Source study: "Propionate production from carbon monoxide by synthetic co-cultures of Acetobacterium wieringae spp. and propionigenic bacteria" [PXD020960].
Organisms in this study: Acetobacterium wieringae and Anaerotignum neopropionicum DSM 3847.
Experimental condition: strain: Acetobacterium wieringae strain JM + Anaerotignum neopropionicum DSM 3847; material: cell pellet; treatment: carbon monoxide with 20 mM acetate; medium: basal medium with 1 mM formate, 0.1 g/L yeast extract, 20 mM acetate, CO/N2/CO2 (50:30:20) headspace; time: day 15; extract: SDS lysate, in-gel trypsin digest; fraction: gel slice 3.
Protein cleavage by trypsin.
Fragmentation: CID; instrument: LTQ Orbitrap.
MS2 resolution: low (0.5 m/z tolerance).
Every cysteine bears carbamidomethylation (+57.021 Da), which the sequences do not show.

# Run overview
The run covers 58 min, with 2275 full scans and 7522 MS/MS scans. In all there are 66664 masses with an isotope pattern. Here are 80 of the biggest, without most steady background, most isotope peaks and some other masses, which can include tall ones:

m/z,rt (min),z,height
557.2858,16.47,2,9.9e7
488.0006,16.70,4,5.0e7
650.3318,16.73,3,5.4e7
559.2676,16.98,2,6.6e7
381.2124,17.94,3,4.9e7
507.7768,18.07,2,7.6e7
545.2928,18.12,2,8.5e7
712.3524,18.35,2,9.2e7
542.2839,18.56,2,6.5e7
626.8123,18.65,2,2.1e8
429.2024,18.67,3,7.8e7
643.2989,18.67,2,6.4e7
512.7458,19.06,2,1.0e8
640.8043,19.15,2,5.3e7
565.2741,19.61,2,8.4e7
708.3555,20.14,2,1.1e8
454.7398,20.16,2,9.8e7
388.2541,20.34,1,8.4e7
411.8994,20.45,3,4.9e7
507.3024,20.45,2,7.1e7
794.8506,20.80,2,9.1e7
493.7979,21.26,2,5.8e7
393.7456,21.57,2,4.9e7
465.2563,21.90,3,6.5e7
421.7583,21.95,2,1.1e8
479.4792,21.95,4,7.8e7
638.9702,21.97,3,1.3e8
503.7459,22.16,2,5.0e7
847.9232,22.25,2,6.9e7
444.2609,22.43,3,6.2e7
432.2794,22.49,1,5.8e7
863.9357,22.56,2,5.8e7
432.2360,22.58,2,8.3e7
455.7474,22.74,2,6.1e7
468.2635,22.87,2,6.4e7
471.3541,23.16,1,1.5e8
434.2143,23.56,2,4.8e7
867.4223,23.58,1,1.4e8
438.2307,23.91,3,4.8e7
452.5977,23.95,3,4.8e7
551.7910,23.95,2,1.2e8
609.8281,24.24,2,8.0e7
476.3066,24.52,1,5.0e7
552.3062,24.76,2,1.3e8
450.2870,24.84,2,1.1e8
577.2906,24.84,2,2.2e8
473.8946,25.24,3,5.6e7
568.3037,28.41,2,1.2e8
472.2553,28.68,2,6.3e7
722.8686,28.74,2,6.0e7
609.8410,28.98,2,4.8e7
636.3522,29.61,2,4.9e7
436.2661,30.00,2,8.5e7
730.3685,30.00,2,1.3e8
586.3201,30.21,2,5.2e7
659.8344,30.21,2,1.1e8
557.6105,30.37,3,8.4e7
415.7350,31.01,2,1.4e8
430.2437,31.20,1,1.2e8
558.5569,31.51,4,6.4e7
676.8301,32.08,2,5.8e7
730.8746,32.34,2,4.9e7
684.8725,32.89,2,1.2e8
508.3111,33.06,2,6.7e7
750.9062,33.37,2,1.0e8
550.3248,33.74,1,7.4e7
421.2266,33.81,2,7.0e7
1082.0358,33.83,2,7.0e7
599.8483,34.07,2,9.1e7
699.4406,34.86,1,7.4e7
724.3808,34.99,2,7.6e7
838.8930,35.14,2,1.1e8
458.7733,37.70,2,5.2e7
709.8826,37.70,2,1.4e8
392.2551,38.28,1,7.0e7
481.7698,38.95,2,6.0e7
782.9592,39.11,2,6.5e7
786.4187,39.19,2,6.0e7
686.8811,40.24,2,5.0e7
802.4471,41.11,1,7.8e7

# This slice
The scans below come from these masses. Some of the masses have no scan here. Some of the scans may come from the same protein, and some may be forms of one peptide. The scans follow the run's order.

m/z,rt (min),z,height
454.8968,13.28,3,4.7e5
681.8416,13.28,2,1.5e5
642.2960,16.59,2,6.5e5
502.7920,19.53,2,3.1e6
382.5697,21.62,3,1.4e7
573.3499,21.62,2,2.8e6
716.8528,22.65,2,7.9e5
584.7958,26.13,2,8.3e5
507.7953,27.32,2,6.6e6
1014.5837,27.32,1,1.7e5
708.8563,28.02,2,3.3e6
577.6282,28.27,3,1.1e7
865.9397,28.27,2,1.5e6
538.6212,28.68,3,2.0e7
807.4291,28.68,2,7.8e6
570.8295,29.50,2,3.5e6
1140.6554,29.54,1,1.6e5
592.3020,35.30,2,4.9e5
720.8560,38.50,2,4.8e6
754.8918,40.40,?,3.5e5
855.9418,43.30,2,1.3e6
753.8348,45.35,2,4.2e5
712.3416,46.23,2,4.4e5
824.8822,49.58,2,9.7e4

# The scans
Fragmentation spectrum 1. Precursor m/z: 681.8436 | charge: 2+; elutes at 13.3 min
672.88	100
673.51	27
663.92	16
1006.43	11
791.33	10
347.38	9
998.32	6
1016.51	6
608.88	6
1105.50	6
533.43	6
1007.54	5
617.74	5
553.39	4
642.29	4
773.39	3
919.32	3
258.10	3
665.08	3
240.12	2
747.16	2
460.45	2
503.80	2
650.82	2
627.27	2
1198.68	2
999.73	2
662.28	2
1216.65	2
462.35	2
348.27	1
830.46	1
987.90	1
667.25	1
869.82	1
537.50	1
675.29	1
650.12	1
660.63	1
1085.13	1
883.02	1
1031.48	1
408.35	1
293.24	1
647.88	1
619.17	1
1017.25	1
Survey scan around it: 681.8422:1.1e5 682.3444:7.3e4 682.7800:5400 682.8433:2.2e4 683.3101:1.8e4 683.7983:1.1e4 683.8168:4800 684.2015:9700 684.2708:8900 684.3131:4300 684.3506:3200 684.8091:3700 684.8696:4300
Annotated peaks:
347.38,y3 +SIK
533.43,y5 +AD
791.33,y7 +EE
919.32,y8 +K
460.45,y8²⁺
1006.43,y9 +S
503.80,y9²⁺
1105.50,y10 +V
553.39,y10²⁺
258.10,b2 +EQ
1016.51,b9
773.39,y7-H2O
240.12,b2-H2O
998.32,b9-H2O
672.88,p-H2O²⁺
1007.54,y9 iso1
Matches: {"EQVSKEEADSIK": 0.99}
From: Large ribosomal subunit protein bL12 (rplL, A0A136WBP3, Anaerotignum neopropionicum)

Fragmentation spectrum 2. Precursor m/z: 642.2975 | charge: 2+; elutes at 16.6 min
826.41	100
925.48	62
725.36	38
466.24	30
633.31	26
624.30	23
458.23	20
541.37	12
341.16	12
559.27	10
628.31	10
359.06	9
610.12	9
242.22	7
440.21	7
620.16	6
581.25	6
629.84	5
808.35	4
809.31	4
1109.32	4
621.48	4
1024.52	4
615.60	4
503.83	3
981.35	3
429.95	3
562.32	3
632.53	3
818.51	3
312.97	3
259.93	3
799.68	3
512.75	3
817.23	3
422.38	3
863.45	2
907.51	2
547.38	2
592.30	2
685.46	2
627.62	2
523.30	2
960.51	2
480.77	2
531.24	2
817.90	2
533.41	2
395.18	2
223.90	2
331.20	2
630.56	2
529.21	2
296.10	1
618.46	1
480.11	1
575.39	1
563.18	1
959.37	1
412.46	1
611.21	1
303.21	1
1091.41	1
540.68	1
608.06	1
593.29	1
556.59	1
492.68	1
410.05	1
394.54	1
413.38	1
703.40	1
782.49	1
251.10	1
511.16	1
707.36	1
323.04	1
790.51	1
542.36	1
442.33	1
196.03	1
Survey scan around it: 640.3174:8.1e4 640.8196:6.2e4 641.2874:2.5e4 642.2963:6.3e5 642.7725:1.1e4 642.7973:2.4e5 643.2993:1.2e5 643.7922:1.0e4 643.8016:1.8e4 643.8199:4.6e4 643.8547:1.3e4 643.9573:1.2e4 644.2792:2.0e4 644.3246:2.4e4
Annotated peaks:
466.24,y3 +YQR
581.25,y4 +D
725.36,y6 +SG
826.41,y7 +T
925.48,y8 +V
1024.52,y9 +V
512.75,y9²⁺
359.06,b4
458.23,b5 +V
559.27,b6 +T
981.35,b10
808.35,y7-H2O
907.51,y8-H2O
242.22,b3-H2O
341.16,b4-H2O
440.21,b5-H2O
541.37,b6-H2O
628.31,b7-H2O
685.46,b8-H2O
633.31,p-H2O²⁺
542.36,b6-H2O iso1
Matches: {"DGSVVTSGDYQR": 0.99}
From: FAD:protein FMN transferase (FXB42_09210, A0A5D0WQG9, Acetobacterium wieringae)

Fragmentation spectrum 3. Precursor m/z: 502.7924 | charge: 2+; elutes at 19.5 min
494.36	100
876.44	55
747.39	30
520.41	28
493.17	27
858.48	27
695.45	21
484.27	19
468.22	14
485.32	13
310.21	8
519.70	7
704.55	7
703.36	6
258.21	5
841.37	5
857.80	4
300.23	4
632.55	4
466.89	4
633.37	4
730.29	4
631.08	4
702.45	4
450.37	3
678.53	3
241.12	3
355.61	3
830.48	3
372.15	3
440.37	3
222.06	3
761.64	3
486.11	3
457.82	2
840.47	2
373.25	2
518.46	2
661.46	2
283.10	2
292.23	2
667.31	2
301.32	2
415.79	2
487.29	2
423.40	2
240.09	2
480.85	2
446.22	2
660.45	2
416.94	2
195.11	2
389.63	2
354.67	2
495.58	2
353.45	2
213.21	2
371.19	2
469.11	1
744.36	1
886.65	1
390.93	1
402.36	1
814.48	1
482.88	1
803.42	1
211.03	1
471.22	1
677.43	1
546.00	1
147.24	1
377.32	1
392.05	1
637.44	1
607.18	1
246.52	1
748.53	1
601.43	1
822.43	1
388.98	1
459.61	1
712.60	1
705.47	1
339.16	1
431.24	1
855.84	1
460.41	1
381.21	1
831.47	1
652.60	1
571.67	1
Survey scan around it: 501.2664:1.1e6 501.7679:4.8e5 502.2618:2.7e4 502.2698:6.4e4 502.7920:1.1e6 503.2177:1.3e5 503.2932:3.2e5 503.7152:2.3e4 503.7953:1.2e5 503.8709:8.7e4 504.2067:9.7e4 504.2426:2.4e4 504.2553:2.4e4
Annotated peaks:
310.21,y2 +YK
423.40,y3 +L
520.41,y4 +P
747.39,y6 +NI
876.44,y7 +E
258.21,b2 +KE
372.15,b3 +N
485.32,b4 +I
695.45,b6 +PL
858.48,b7 +Y
292.23,y2-H2O
241.12,b2-NH3
468.22,b4-NH3
840.47,b7-H2O
830.48,a7
469.11,b4-NH3 iso1
748.53,y6 iso1
Matches: {"KENIPLYK": 0.99}
From: Pirin family protein (yhhW, A0A1F2PIJ7, Acetobacterium wieringae)

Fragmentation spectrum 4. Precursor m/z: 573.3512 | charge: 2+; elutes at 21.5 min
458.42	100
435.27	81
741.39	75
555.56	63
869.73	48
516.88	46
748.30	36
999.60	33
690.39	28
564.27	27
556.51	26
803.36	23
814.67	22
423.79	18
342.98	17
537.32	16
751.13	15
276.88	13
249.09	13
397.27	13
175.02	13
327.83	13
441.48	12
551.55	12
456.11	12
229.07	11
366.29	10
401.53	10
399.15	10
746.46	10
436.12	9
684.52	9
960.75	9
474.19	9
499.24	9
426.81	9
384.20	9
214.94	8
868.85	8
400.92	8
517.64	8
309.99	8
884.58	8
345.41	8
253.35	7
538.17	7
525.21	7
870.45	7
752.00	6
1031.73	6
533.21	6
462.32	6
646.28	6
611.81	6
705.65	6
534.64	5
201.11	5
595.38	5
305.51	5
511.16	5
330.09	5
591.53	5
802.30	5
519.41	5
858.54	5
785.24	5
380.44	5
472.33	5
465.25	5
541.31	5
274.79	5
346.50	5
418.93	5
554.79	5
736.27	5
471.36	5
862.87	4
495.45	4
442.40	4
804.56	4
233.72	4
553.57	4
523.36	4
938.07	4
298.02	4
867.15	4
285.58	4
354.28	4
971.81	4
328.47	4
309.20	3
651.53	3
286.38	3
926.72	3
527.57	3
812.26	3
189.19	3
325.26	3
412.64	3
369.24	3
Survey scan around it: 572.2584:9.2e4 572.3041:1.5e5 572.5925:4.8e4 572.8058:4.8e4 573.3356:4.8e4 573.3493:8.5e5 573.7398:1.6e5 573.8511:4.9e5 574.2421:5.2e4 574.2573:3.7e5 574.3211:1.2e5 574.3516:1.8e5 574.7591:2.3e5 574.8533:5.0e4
Annotated peaks:
456.11,y4
555.56,y5 +V
684.52,y6 +E
741.39,y7 +G
869.73,y8 +K
435.27,y8²⁺
516.88,y9²⁺ +Y
276.88,b2 +IY
462.32,b4 +KG
690.39,b6 +EV
803.36,b7 +L
999.60,b9 +PV
229.07,y2-NH3
325.26,y3-H2O
249.09,a2
342.98,y3 or y6²⁺
564.27,p-H2O²⁺
556.51,y5 iso1
Matches: {"IYKGEVLPVK": 0.99}
From: Small ribosomal subunit protein uS3 (rpsC, A0A136WCR6, Anaerotignum neopropionicum)

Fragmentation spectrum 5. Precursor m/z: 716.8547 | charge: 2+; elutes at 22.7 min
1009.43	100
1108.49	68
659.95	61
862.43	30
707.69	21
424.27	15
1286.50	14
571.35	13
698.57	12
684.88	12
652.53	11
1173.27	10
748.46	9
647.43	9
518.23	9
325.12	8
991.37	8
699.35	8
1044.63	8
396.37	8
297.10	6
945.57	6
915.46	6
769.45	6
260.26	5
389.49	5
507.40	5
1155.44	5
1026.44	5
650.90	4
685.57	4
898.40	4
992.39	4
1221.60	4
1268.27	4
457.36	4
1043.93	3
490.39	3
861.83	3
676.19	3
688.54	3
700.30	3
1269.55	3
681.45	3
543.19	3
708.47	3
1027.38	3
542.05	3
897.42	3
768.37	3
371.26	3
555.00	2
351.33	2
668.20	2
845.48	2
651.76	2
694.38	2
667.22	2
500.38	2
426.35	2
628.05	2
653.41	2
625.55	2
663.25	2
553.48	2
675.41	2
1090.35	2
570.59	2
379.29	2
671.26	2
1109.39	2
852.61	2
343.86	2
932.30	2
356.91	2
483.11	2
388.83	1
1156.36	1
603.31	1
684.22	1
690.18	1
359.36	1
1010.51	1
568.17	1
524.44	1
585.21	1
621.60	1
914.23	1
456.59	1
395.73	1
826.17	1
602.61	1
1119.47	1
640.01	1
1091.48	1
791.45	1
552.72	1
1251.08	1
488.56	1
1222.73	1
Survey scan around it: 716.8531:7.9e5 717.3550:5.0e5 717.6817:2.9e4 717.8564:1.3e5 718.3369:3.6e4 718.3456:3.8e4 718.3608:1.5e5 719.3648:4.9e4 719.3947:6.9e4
Annotated peaks:
260.26,y2 +LK
518.23,y4 +EE
647.43,y5 +E
748.46,y6 +T
862.43,y7 +N
1009.43,y8 +M[+15.9949]
1108.49,y9 +V
555.00,y9²⁺
1221.60,y10 +I
659.95,y11²⁺ +P
688.54,y12²⁺ +G
325.12,b4
424.27,b5 +V
571.35,b6 +M[+15.9949]
915.46,b9 +NTE
1044.63,b10 +E
1173.27,b11 +E
1286.50,b12 +L
371.26,y3-H2O
845.48,y7-NH3
991.37,y8-H2O
667.22,b7-H2O
668.20,b7-NH3
768.37,b8-H2O
769.45,b8-NH3
897.42,b9-H2O
898.40,b9-NH3
1026.44,b10-H2O
1155.44,b11-H2O
1269.55,b12-NH3
297.10,a4
396.37,a5
707.69,p-H2O²⁺
1010.51,y8 iso1
1109.39,y9 iso1
1156.36,b11-H2O iso1
1222.73,y10 iso1
Matches: {"GGPIVM[+15.9949]NTEEELK": 0.99}
From: Pirin family protein (yhhW, A0A1F2PIJ7, Acetobacterium wieringae)

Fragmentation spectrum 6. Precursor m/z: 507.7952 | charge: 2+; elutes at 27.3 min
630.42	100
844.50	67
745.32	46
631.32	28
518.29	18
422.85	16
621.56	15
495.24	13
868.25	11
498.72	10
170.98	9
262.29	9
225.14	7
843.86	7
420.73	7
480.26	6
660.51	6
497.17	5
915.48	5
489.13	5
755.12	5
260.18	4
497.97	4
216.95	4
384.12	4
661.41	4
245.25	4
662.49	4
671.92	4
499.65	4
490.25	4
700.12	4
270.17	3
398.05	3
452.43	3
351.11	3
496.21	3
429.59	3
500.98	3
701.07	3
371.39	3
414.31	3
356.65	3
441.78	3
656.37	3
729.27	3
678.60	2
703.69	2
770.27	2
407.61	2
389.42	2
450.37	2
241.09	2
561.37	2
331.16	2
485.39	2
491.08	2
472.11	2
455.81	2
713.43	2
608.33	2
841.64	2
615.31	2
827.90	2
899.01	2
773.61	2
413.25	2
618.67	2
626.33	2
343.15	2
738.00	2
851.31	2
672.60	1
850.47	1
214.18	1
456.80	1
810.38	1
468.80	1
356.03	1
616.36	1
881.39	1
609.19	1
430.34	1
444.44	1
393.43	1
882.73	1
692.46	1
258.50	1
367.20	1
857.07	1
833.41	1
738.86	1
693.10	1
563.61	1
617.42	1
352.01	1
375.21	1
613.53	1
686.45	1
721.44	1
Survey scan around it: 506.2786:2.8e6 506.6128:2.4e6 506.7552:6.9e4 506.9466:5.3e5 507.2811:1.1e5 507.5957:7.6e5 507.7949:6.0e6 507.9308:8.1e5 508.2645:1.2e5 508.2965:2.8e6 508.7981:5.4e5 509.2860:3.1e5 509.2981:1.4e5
Annotated peaks:
260.18,y2 +IK
518.29,y4 +EE
745.32,y6 +NI
844.50,y7 +V
422.85,y7²⁺
915.48,y8 +A
170.98,b2 +VA
270.17,b3 +V
384.12,b4 +N
497.17,b5 +I
868.25,b8 +EEI
480.26,b5-NH3
498.72,p-H2O²⁺
Matches: {"VAVNIEEIK": 0.99}
From: Small ribosomal subunit protein uS3 (rpsC, A0A136WCR6, Anaerotignum neopropionicum)

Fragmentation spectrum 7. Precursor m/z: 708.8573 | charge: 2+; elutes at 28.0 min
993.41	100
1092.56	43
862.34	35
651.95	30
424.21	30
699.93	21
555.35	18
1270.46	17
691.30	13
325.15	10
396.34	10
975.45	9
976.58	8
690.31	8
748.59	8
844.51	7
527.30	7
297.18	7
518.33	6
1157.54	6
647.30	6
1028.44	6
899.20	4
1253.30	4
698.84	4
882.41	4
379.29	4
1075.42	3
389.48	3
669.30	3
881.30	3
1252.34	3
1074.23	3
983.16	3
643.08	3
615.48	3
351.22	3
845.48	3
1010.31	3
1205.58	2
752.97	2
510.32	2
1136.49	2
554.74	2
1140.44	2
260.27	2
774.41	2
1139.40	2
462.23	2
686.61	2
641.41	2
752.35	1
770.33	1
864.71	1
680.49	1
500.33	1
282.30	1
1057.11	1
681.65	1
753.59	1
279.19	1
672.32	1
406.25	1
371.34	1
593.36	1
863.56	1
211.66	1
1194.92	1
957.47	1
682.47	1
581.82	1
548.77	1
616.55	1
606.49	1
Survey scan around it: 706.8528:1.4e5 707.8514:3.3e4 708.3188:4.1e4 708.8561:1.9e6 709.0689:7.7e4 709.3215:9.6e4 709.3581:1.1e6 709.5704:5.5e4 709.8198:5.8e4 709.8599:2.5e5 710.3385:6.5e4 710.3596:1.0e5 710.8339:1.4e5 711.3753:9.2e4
Relative to scan 5, the neutral mass is about 15.99 Da lighter. The peaks in common include that scan's b4, b5, y4, y5 and y7. Shifted by that mass: that scan's b6 to 555.35, b10 to 1028.44, b11 to 1157.54, b12 to 1270.46, y8 to 993.41.
Annotated peaks:
518.33,y4
647.30,y5 +E
862.34,y7 +NT
993.41,y8 +M
1092.56,y9 +V
1205.58,y10 +I
651.95,y11²⁺ +P
325.15,b4
424.21,b5 +V
555.35,b6 +M
669.30,b7 +N
1028.44,b10 +TEE
1157.54,b11 +E
1270.46,b12 +L
844.51,y7-H2O
975.45,y8-H2O
1075.42,y9-NH3
881.30,b9-H2O
882.41,b9-NH3
1010.31,b10-H2O
297.18,a4
396.34,a5
527.30,a6
699.93,p-H2O²⁺
Matches: {"GGPIVMNTEEELK": 0.99}
From: Pirin family protein (yhhW, A0A1F2PIJ7, Acetobacterium wieringae)

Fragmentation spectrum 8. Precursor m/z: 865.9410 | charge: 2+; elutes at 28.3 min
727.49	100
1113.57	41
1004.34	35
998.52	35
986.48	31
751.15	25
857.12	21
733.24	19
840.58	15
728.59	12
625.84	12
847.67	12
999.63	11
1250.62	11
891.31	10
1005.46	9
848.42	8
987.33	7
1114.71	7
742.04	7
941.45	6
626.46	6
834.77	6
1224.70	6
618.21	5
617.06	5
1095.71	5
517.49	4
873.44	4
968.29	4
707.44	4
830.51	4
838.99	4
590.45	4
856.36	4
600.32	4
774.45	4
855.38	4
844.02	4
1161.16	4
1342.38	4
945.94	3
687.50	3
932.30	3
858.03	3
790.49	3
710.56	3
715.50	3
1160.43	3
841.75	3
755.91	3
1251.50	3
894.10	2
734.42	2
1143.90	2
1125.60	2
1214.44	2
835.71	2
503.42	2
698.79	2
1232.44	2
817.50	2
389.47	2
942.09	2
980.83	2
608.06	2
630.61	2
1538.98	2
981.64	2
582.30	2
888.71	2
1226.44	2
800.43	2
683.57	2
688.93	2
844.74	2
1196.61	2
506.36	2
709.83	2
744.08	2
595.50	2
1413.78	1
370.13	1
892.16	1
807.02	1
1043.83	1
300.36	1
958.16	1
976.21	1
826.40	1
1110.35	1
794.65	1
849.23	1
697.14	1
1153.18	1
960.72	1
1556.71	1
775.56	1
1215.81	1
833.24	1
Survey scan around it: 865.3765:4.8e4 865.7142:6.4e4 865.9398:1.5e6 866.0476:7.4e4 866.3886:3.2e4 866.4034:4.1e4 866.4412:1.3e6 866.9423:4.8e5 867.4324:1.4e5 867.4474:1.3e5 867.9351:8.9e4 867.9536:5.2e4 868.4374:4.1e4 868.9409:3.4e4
Annotated peaks:
727.49,y6
840.58,y7 +I
941.45,y8 +T
998.52,y9 +G
1113.57,y10 +D
1250.62,y11 +H
625.84,y11²⁺
707.44,y12²⁺ +Y
751.15,y13²⁺ +S
618.21,b5
733.24,b6 +D
891.31,b8 +GT
1004.34,b9 +I
1214.44,b11 +PL
1556.71,b14 +QTL
600.32,b5-H2O
873.44,b8-H2O
986.48,b9-H2O
857.12,p-H2O²⁺
728.59,y6 iso1
734.42,b6 iso1
841.75,y7 iso1
892.16,b8 iso1
987.33,b9-H2O iso1
999.63,y9 iso1
1005.46,b9 iso1
1114.71,y10 iso1
1251.50,y11 iso1
Matches: {"TESYHDGTIPLQTLR": 0.99}
From: Small ribosomal subunit protein uS3 (rpsC, A0A136WCR6, Anaerotignum neopropionicum)

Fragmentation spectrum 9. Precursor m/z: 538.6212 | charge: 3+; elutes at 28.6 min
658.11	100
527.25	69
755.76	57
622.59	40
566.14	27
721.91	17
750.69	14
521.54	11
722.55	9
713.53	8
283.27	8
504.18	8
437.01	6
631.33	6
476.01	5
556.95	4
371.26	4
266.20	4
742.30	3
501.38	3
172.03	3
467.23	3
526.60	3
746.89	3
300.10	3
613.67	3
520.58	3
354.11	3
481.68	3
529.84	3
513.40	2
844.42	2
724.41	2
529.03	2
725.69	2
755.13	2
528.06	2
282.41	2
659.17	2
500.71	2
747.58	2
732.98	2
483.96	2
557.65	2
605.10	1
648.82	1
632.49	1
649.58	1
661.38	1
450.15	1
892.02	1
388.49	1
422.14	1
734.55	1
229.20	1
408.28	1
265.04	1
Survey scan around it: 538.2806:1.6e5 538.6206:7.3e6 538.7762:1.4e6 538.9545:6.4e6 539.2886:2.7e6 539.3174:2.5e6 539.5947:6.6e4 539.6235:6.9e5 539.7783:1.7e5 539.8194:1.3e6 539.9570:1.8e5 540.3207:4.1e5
Annotated peaks:
631.33,y5
501.38,y8²⁺ +ELK
566.14,y9²⁺ +E
622.59,y10²⁺ +I
658.11,y11²⁺ +A
721.91,y12²⁺ +Q
750.69,y13²⁺ +G
172.03,b2 +NG
300.10,b3 +Q
742.30,b7
354.11,b4-NH3
467.23,b5-NH3
632.49,y5 iso1
Matches: {"NGQAIEELKNEIQK": 0.99}
From: Small ribosomal subunit protein uS3 (rpsC, A0A136WCR6, Anaerotignum neopropionicum)

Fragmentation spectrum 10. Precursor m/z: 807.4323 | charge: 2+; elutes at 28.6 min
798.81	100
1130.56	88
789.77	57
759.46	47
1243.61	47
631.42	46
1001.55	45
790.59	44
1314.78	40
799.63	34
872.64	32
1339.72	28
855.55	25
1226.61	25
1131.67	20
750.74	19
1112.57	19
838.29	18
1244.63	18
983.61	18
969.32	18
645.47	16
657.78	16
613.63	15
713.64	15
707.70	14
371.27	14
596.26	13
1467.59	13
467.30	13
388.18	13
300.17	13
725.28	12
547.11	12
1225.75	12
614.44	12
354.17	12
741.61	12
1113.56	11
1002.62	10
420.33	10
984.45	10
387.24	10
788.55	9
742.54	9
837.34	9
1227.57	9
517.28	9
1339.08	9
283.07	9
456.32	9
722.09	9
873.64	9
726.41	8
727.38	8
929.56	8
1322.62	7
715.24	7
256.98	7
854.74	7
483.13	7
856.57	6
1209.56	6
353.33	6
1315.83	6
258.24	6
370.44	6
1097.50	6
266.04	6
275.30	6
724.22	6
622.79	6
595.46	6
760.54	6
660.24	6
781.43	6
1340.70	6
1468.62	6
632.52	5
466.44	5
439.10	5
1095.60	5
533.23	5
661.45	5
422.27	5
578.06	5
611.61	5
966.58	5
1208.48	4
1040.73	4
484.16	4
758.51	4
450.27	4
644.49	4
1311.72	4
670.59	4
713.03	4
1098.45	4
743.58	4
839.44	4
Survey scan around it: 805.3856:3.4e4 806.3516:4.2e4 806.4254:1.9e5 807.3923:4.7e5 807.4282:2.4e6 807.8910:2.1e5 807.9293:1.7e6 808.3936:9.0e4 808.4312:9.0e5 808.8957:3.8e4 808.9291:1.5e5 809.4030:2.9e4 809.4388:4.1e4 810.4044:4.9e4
The same neutral mass as scan 9, in a different charge state and at about the same time. Shared peaks include scan 9's b3, y5, y12²⁺ and y13²⁺.
Annotated peaks:
275.30,y2 +QK
388.18,y3 +I
517.28,y4 +E
631.42,y5 +N
759.46,y6 +K
872.64,y7 +L
1001.55,y8 +E
1130.56,y9 +E
1243.61,y10 +I
1314.78,y11 +A
722.09,y12²⁺ +Q
750.74,y13²⁺ +G
300.17,b3 +NGQ
371.27,b4 +A
855.55,b8
983.61,b9 +K
1097.50,b10 +N
1226.61,b11 +E
1339.72,b12 +I
1467.59,b13 +Q
258.24,y2-NH3
1112.57,y9-H2O
1225.75,y10-H2O
283.07,b3-NH3
353.33,b4-H2O
354.17,b4-NH3
466.44,b5-H2O
467.30,b5-NH3
595.46,b6-H2O
596.26,b6-NH3
725.28,b7-NH3
837.34,b8-H2O
838.29,b8-NH3
966.58,b9-NH3
1209.56,b11-NH3
1322.62,b12-NH3
456.32,a5
1311.72,a12
741.61,y13-H2O²⁺ or y6-H2O
798.81,p-H2O²⁺
632.52,y5 iso1
760.54,y6 iso1
839.44,b8-NH3 iso1
856.57,b8 iso1
873.64,y7 iso1
984.45,b9 iso1
1002.62,y8 iso1
1098.45,b10 iso1
1113.56,y9-H2O iso1
1131.67,y9 iso1
1227.57,b11 iso1
1244.63,y10 iso1
1315.83,y11 iso1
1340.70,b12 iso1
1468.62,b13 iso1
Matches: {"NGQAIEELKNEIQK": 0.99}
From: Small ribosomal subunit protein uS3 (rpsC, A0A136WCR6, Anaerotignum neopropionicum)

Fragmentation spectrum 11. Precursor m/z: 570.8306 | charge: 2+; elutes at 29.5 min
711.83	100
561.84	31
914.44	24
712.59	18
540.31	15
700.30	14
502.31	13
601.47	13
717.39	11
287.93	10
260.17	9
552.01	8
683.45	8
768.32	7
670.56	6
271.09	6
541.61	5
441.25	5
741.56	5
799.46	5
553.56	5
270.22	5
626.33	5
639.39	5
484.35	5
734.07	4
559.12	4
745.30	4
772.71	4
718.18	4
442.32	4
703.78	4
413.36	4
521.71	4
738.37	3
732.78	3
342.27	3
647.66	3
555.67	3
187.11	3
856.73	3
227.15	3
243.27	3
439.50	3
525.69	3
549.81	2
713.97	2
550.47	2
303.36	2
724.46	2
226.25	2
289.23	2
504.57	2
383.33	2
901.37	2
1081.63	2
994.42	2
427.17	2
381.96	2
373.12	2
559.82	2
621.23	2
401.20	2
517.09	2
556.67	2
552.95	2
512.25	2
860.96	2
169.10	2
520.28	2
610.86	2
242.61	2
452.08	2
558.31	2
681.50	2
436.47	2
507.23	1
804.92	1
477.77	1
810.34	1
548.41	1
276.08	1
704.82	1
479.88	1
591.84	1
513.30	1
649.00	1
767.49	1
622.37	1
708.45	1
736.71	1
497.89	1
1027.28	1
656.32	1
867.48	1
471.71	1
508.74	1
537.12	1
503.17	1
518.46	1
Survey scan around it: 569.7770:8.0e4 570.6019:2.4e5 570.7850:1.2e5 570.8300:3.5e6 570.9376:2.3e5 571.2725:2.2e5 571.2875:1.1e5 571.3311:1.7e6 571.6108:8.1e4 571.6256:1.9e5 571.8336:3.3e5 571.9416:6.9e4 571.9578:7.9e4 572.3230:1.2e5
Annotated peaks:
502.31,y4
601.47,y5 +V
700.30,y6 +V
799.46,y7 +V
914.44,y8 +D
227.15,b2 +IL
342.27,b3 +D
441.25,b4 +V
540.31,b5 +V
639.39,b6 +V
768.32,b7 +E
561.84,p-H2O²⁺
503.17,y4 iso1
Matches: {"ILDVVVEPEK": 0.99}
From: Pirin family protein (yhhW, A0A1F2PIJ7, Acetobacterium wieringae)

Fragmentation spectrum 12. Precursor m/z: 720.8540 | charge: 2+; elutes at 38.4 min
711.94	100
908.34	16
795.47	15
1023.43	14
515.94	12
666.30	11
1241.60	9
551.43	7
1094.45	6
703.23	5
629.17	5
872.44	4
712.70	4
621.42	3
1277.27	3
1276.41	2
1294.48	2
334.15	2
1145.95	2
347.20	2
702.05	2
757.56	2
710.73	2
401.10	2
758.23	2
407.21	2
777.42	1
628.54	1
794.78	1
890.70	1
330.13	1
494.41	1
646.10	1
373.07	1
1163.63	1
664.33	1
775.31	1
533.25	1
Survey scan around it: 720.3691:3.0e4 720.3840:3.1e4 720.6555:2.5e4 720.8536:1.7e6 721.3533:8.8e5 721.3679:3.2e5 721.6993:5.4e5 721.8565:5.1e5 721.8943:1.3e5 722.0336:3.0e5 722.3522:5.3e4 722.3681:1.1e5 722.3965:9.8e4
Annotated peaks:
407.21,y3 +FIK
551.43,y5 +GS
666.30,y6 +D
334.15,y6²⁺
795.47,y7 +E
908.34,y8 +L
1023.43,y9 +D
1094.45,y10 +A
1241.60,y11 +F
621.42,y11²⁺
347.20,b3 +QAF
775.31,b7
515.94,b5-NH3
629.17,b6-NH3
872.44,b8-H2O
1276.41,b12-H2O
711.94,p-H2O²⁺
Matches: {"QAFADLEDGSFIK": 0.99}
From: Pirin family protein (yhhW, A0A1F2PIJ7, Acetobacterium wieringae)

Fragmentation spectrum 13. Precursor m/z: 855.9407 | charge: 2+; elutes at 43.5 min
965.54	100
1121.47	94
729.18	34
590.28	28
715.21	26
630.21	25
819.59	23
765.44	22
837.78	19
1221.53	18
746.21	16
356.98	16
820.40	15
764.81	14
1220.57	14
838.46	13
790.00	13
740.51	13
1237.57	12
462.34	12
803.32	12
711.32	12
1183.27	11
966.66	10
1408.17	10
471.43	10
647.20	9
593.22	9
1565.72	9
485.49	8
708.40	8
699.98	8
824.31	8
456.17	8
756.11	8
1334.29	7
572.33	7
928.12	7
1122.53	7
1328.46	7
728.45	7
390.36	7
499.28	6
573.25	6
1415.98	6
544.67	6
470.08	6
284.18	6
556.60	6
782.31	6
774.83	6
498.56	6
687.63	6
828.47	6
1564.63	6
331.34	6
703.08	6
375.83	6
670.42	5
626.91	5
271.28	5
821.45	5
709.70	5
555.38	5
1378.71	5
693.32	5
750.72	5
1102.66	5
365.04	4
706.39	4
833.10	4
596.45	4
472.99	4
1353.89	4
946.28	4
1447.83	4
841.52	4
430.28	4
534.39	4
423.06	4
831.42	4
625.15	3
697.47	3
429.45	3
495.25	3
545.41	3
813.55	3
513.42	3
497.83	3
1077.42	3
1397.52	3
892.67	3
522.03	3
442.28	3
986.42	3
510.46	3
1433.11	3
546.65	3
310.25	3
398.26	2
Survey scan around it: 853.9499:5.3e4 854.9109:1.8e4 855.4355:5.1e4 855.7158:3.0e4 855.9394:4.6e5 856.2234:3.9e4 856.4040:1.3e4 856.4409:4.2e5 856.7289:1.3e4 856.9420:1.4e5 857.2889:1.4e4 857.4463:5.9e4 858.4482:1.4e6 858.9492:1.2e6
Annotated peaks:
708.40,y6
765.44,y7 +G
965.54,y9 +IS
1121.47,y11 +GV
1220.57,y12 +V
590.28,b6
647.20,b7 +G
746.21,b8 +V
946.28,b10 +IS
1564.63,b16
472.99,b5-H2O
572.33,b6-H2O
630.21,b7-NH3
729.18,b8-NH3
841.52,b9-H2O
986.42,b11-NH3
831.42,a9
966.66,y9 iso1
1122.53,y11 iso1
Matches: {"GDGFNVGVISGIYEGVK": 0.99}
From: Pirin family protein (yhhW, A0A1F2PIJ7, Acetobacterium wieringae)

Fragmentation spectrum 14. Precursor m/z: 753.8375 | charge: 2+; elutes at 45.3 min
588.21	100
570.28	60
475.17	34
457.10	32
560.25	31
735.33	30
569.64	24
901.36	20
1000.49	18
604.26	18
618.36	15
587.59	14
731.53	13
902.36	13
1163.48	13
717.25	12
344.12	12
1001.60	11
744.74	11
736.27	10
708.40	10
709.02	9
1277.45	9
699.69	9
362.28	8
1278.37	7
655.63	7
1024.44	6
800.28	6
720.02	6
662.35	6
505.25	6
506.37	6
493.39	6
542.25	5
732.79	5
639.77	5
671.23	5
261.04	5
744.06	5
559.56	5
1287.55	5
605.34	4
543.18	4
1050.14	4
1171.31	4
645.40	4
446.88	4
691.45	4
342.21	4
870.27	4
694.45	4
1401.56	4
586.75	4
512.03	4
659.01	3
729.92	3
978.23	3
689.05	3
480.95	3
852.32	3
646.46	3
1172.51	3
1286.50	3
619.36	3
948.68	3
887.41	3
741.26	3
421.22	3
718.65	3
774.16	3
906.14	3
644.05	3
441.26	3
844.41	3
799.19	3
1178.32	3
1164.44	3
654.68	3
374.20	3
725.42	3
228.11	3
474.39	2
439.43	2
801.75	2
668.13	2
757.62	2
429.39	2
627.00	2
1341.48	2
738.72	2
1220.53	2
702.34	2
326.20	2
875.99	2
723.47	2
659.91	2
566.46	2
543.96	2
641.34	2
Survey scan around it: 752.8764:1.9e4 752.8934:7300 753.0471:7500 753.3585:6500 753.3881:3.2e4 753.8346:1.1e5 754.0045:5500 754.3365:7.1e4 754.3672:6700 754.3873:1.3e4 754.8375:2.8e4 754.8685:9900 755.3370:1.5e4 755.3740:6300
Annotated peaks:
441.26,y3 +YMK
588.21,y4 +F
735.33,y5 +F
1163.48,y8 +HYQ
344.12,b3 +LDD
570.28,y4-H2O
717.25,y5-H2O
326.20,b3-H2O
901.36,b7-H2O
744.74,p-H2O²⁺
736.27,y5 iso1
1164.44,y8 iso1
Matches: {"LDDHYQFFYMK": 0.40, "another sequence or form": 0.60}
From: Type IV toxin-antitoxin system AbiEi family antitoxin domain-containing protein (LNN31_14340, A0ABY6HBY5, Acetobacterium wieringae), if the peptide is right

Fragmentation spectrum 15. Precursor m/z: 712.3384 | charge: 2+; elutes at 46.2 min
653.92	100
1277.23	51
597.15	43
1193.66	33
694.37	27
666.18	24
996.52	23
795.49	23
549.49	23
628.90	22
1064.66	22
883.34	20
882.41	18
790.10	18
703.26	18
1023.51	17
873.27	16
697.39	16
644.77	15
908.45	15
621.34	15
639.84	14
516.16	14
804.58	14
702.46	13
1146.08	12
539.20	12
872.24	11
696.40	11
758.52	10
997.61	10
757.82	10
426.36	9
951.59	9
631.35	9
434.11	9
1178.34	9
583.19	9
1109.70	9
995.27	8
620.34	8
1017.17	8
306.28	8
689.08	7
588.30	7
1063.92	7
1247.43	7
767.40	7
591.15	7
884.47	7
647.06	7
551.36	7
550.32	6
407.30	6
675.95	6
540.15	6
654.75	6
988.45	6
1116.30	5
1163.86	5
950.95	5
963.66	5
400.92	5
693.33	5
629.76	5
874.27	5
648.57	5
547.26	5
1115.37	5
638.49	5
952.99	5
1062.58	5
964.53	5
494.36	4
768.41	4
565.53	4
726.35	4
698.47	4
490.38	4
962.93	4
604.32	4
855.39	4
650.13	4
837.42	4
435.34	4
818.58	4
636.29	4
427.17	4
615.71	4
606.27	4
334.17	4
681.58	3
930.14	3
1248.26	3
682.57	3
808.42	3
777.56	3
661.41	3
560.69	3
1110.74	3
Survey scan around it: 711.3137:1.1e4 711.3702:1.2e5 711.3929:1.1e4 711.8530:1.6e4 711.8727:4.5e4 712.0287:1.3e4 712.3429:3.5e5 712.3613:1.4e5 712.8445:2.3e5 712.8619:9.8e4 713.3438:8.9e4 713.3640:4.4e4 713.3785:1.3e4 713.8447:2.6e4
Compared with scan 12, the neutral mass is about 17.03 Da lighter. Recurring here: that scan's y3, y5, y6, y7, y8, y9 and y11²⁺.
Annotated peaks:
407.30,y3 +FIK
494.36,y4 +S
551.36,y5 +G
666.18,y6 +D
795.49,y7 +E
908.45,y8 +L
1023.51,y9 +D
621.34,y11²⁺ +FA
516.16,b5
873.27,b8 +LED
1017.17,b10 +GS
1277.23,b12 +FI
855.39,b8-H2O
703.26,p-H2O²⁺
874.27,b8 iso1
Matches: {"[-17.0265]-QAFADLEDGSFIK": 0.99}
From: Pirin family protein (yhhW, A0A1F2PIJ7, Acetobacterium wieringae)

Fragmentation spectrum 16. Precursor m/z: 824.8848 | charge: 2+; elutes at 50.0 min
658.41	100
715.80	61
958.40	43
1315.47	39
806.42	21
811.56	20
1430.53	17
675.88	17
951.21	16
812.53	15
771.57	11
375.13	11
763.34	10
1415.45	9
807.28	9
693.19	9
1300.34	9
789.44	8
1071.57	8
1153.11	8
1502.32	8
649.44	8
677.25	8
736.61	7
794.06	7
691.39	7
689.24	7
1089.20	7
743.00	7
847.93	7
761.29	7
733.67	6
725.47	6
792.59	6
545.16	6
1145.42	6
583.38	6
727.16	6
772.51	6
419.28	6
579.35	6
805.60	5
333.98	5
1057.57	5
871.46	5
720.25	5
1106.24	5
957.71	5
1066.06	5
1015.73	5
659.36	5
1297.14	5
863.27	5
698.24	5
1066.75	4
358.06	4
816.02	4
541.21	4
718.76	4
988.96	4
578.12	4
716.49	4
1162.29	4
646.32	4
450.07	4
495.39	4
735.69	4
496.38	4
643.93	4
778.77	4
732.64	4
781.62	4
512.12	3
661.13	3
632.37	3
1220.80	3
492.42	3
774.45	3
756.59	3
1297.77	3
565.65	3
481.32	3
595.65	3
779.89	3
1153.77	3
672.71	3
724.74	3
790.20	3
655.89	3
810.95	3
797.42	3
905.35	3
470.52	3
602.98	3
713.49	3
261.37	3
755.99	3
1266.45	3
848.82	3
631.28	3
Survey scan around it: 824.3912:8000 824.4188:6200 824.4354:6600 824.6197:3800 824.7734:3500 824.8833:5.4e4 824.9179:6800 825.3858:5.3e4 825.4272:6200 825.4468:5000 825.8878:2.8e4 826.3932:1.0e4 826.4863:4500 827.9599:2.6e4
Annotated peaks:
698.24,y6
958.40,y8 +M[+15.9949]L
1071.57,y9 +L
1315.47,y11 +PF
658.41,y11²⁺
1430.53,y12 +D
715.80,y12²⁺
789.44,y13²⁺ +F
333.98,b3 +AFD
578.12,b5 +PF
691.39,b6 +L
951.21,b8 +M[+15.9949]L
1153.11,b10 +DS
1300.34,b11 +F
1415.45,b12 +D
Matches: {"AFDPFLM[+15.9949]LDSFDSK": 0.99}
From: Pirin family protein (yhhW, A0A1F2PIJ7, Acetobacterium wieringae)

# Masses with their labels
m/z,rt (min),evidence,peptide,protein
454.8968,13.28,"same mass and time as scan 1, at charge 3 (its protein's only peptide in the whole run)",EQVSKEEADSIK,rplL (rests on one peptide)
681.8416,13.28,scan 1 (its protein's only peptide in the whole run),EQVSKEEADSIK,rplL (rests on one peptide)
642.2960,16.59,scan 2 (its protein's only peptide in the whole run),DGSVVTSGDYQR,FAD:protein FMN transferase (A0A5D0WQG9) (rests on one peptide)
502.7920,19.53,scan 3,KENIPLYK,yhhW
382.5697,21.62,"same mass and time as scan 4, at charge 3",IYKGEVLPVK,rpsC
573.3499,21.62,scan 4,IYKGEVLPVK,rpsC
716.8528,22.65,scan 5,GGPIVM[+15.9949]NTEEELK,yhhW
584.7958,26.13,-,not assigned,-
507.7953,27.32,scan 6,VAVNIEEIK,rpsC
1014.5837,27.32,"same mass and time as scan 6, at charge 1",VAVNIEEIK,rpsC
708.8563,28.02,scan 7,GGPIVMNTEEELK,yhhW
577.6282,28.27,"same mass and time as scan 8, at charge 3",TESYHDGTIPLQTLR,rpsC
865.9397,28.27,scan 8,TESYHDGTIPLQTLR,rpsC
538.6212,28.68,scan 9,NGQAIEELKNEIQK,rpsC
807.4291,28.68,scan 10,NGQAIEELKNEIQK,rpsC
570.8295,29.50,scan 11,ILDVVVEPEK,yhhW
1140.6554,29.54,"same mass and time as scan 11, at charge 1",ILDVVVEPEK,yhhW
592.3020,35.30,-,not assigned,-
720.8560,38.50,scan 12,QAFADLEDGSFIK,yhhW
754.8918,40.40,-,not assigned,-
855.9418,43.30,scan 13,GDGFNVGVISGIYEGVK,yhhW
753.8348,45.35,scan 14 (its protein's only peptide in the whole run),LDDHYQFFYMK (only a guess),"Type IV toxin-antitoxin system AbiEi family antitoxin domain-containing protein (A0ABY6HBY5), if the peptide is right (rests on one peptide)"
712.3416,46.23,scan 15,[-17.0265]-QAFADLEDGSFIK,yhhW
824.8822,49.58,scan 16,AFDPFLM[+15.9949]LDSFDSK,yhhW

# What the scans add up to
- Scans 3, 5, 7, 11, 12, 13, 15 and 16: 6 peptides of Pirin family protein (yhhW, A0A1F2PIJ7, Acetobacterium wieringae). These scans cover residues 34-47, 138-162, 173-182 and 250-275 of its 280 residues.
- Scans 4, 6, 8, 9 and 10: 4 peptides of Small ribosomal subunit protein uS3 (rpsC, A0A136WCR6, Anaerotignum neopropionicum). These scans cover residues 79-92, 98-106, 164-178 and 201-210 of its 219 residues.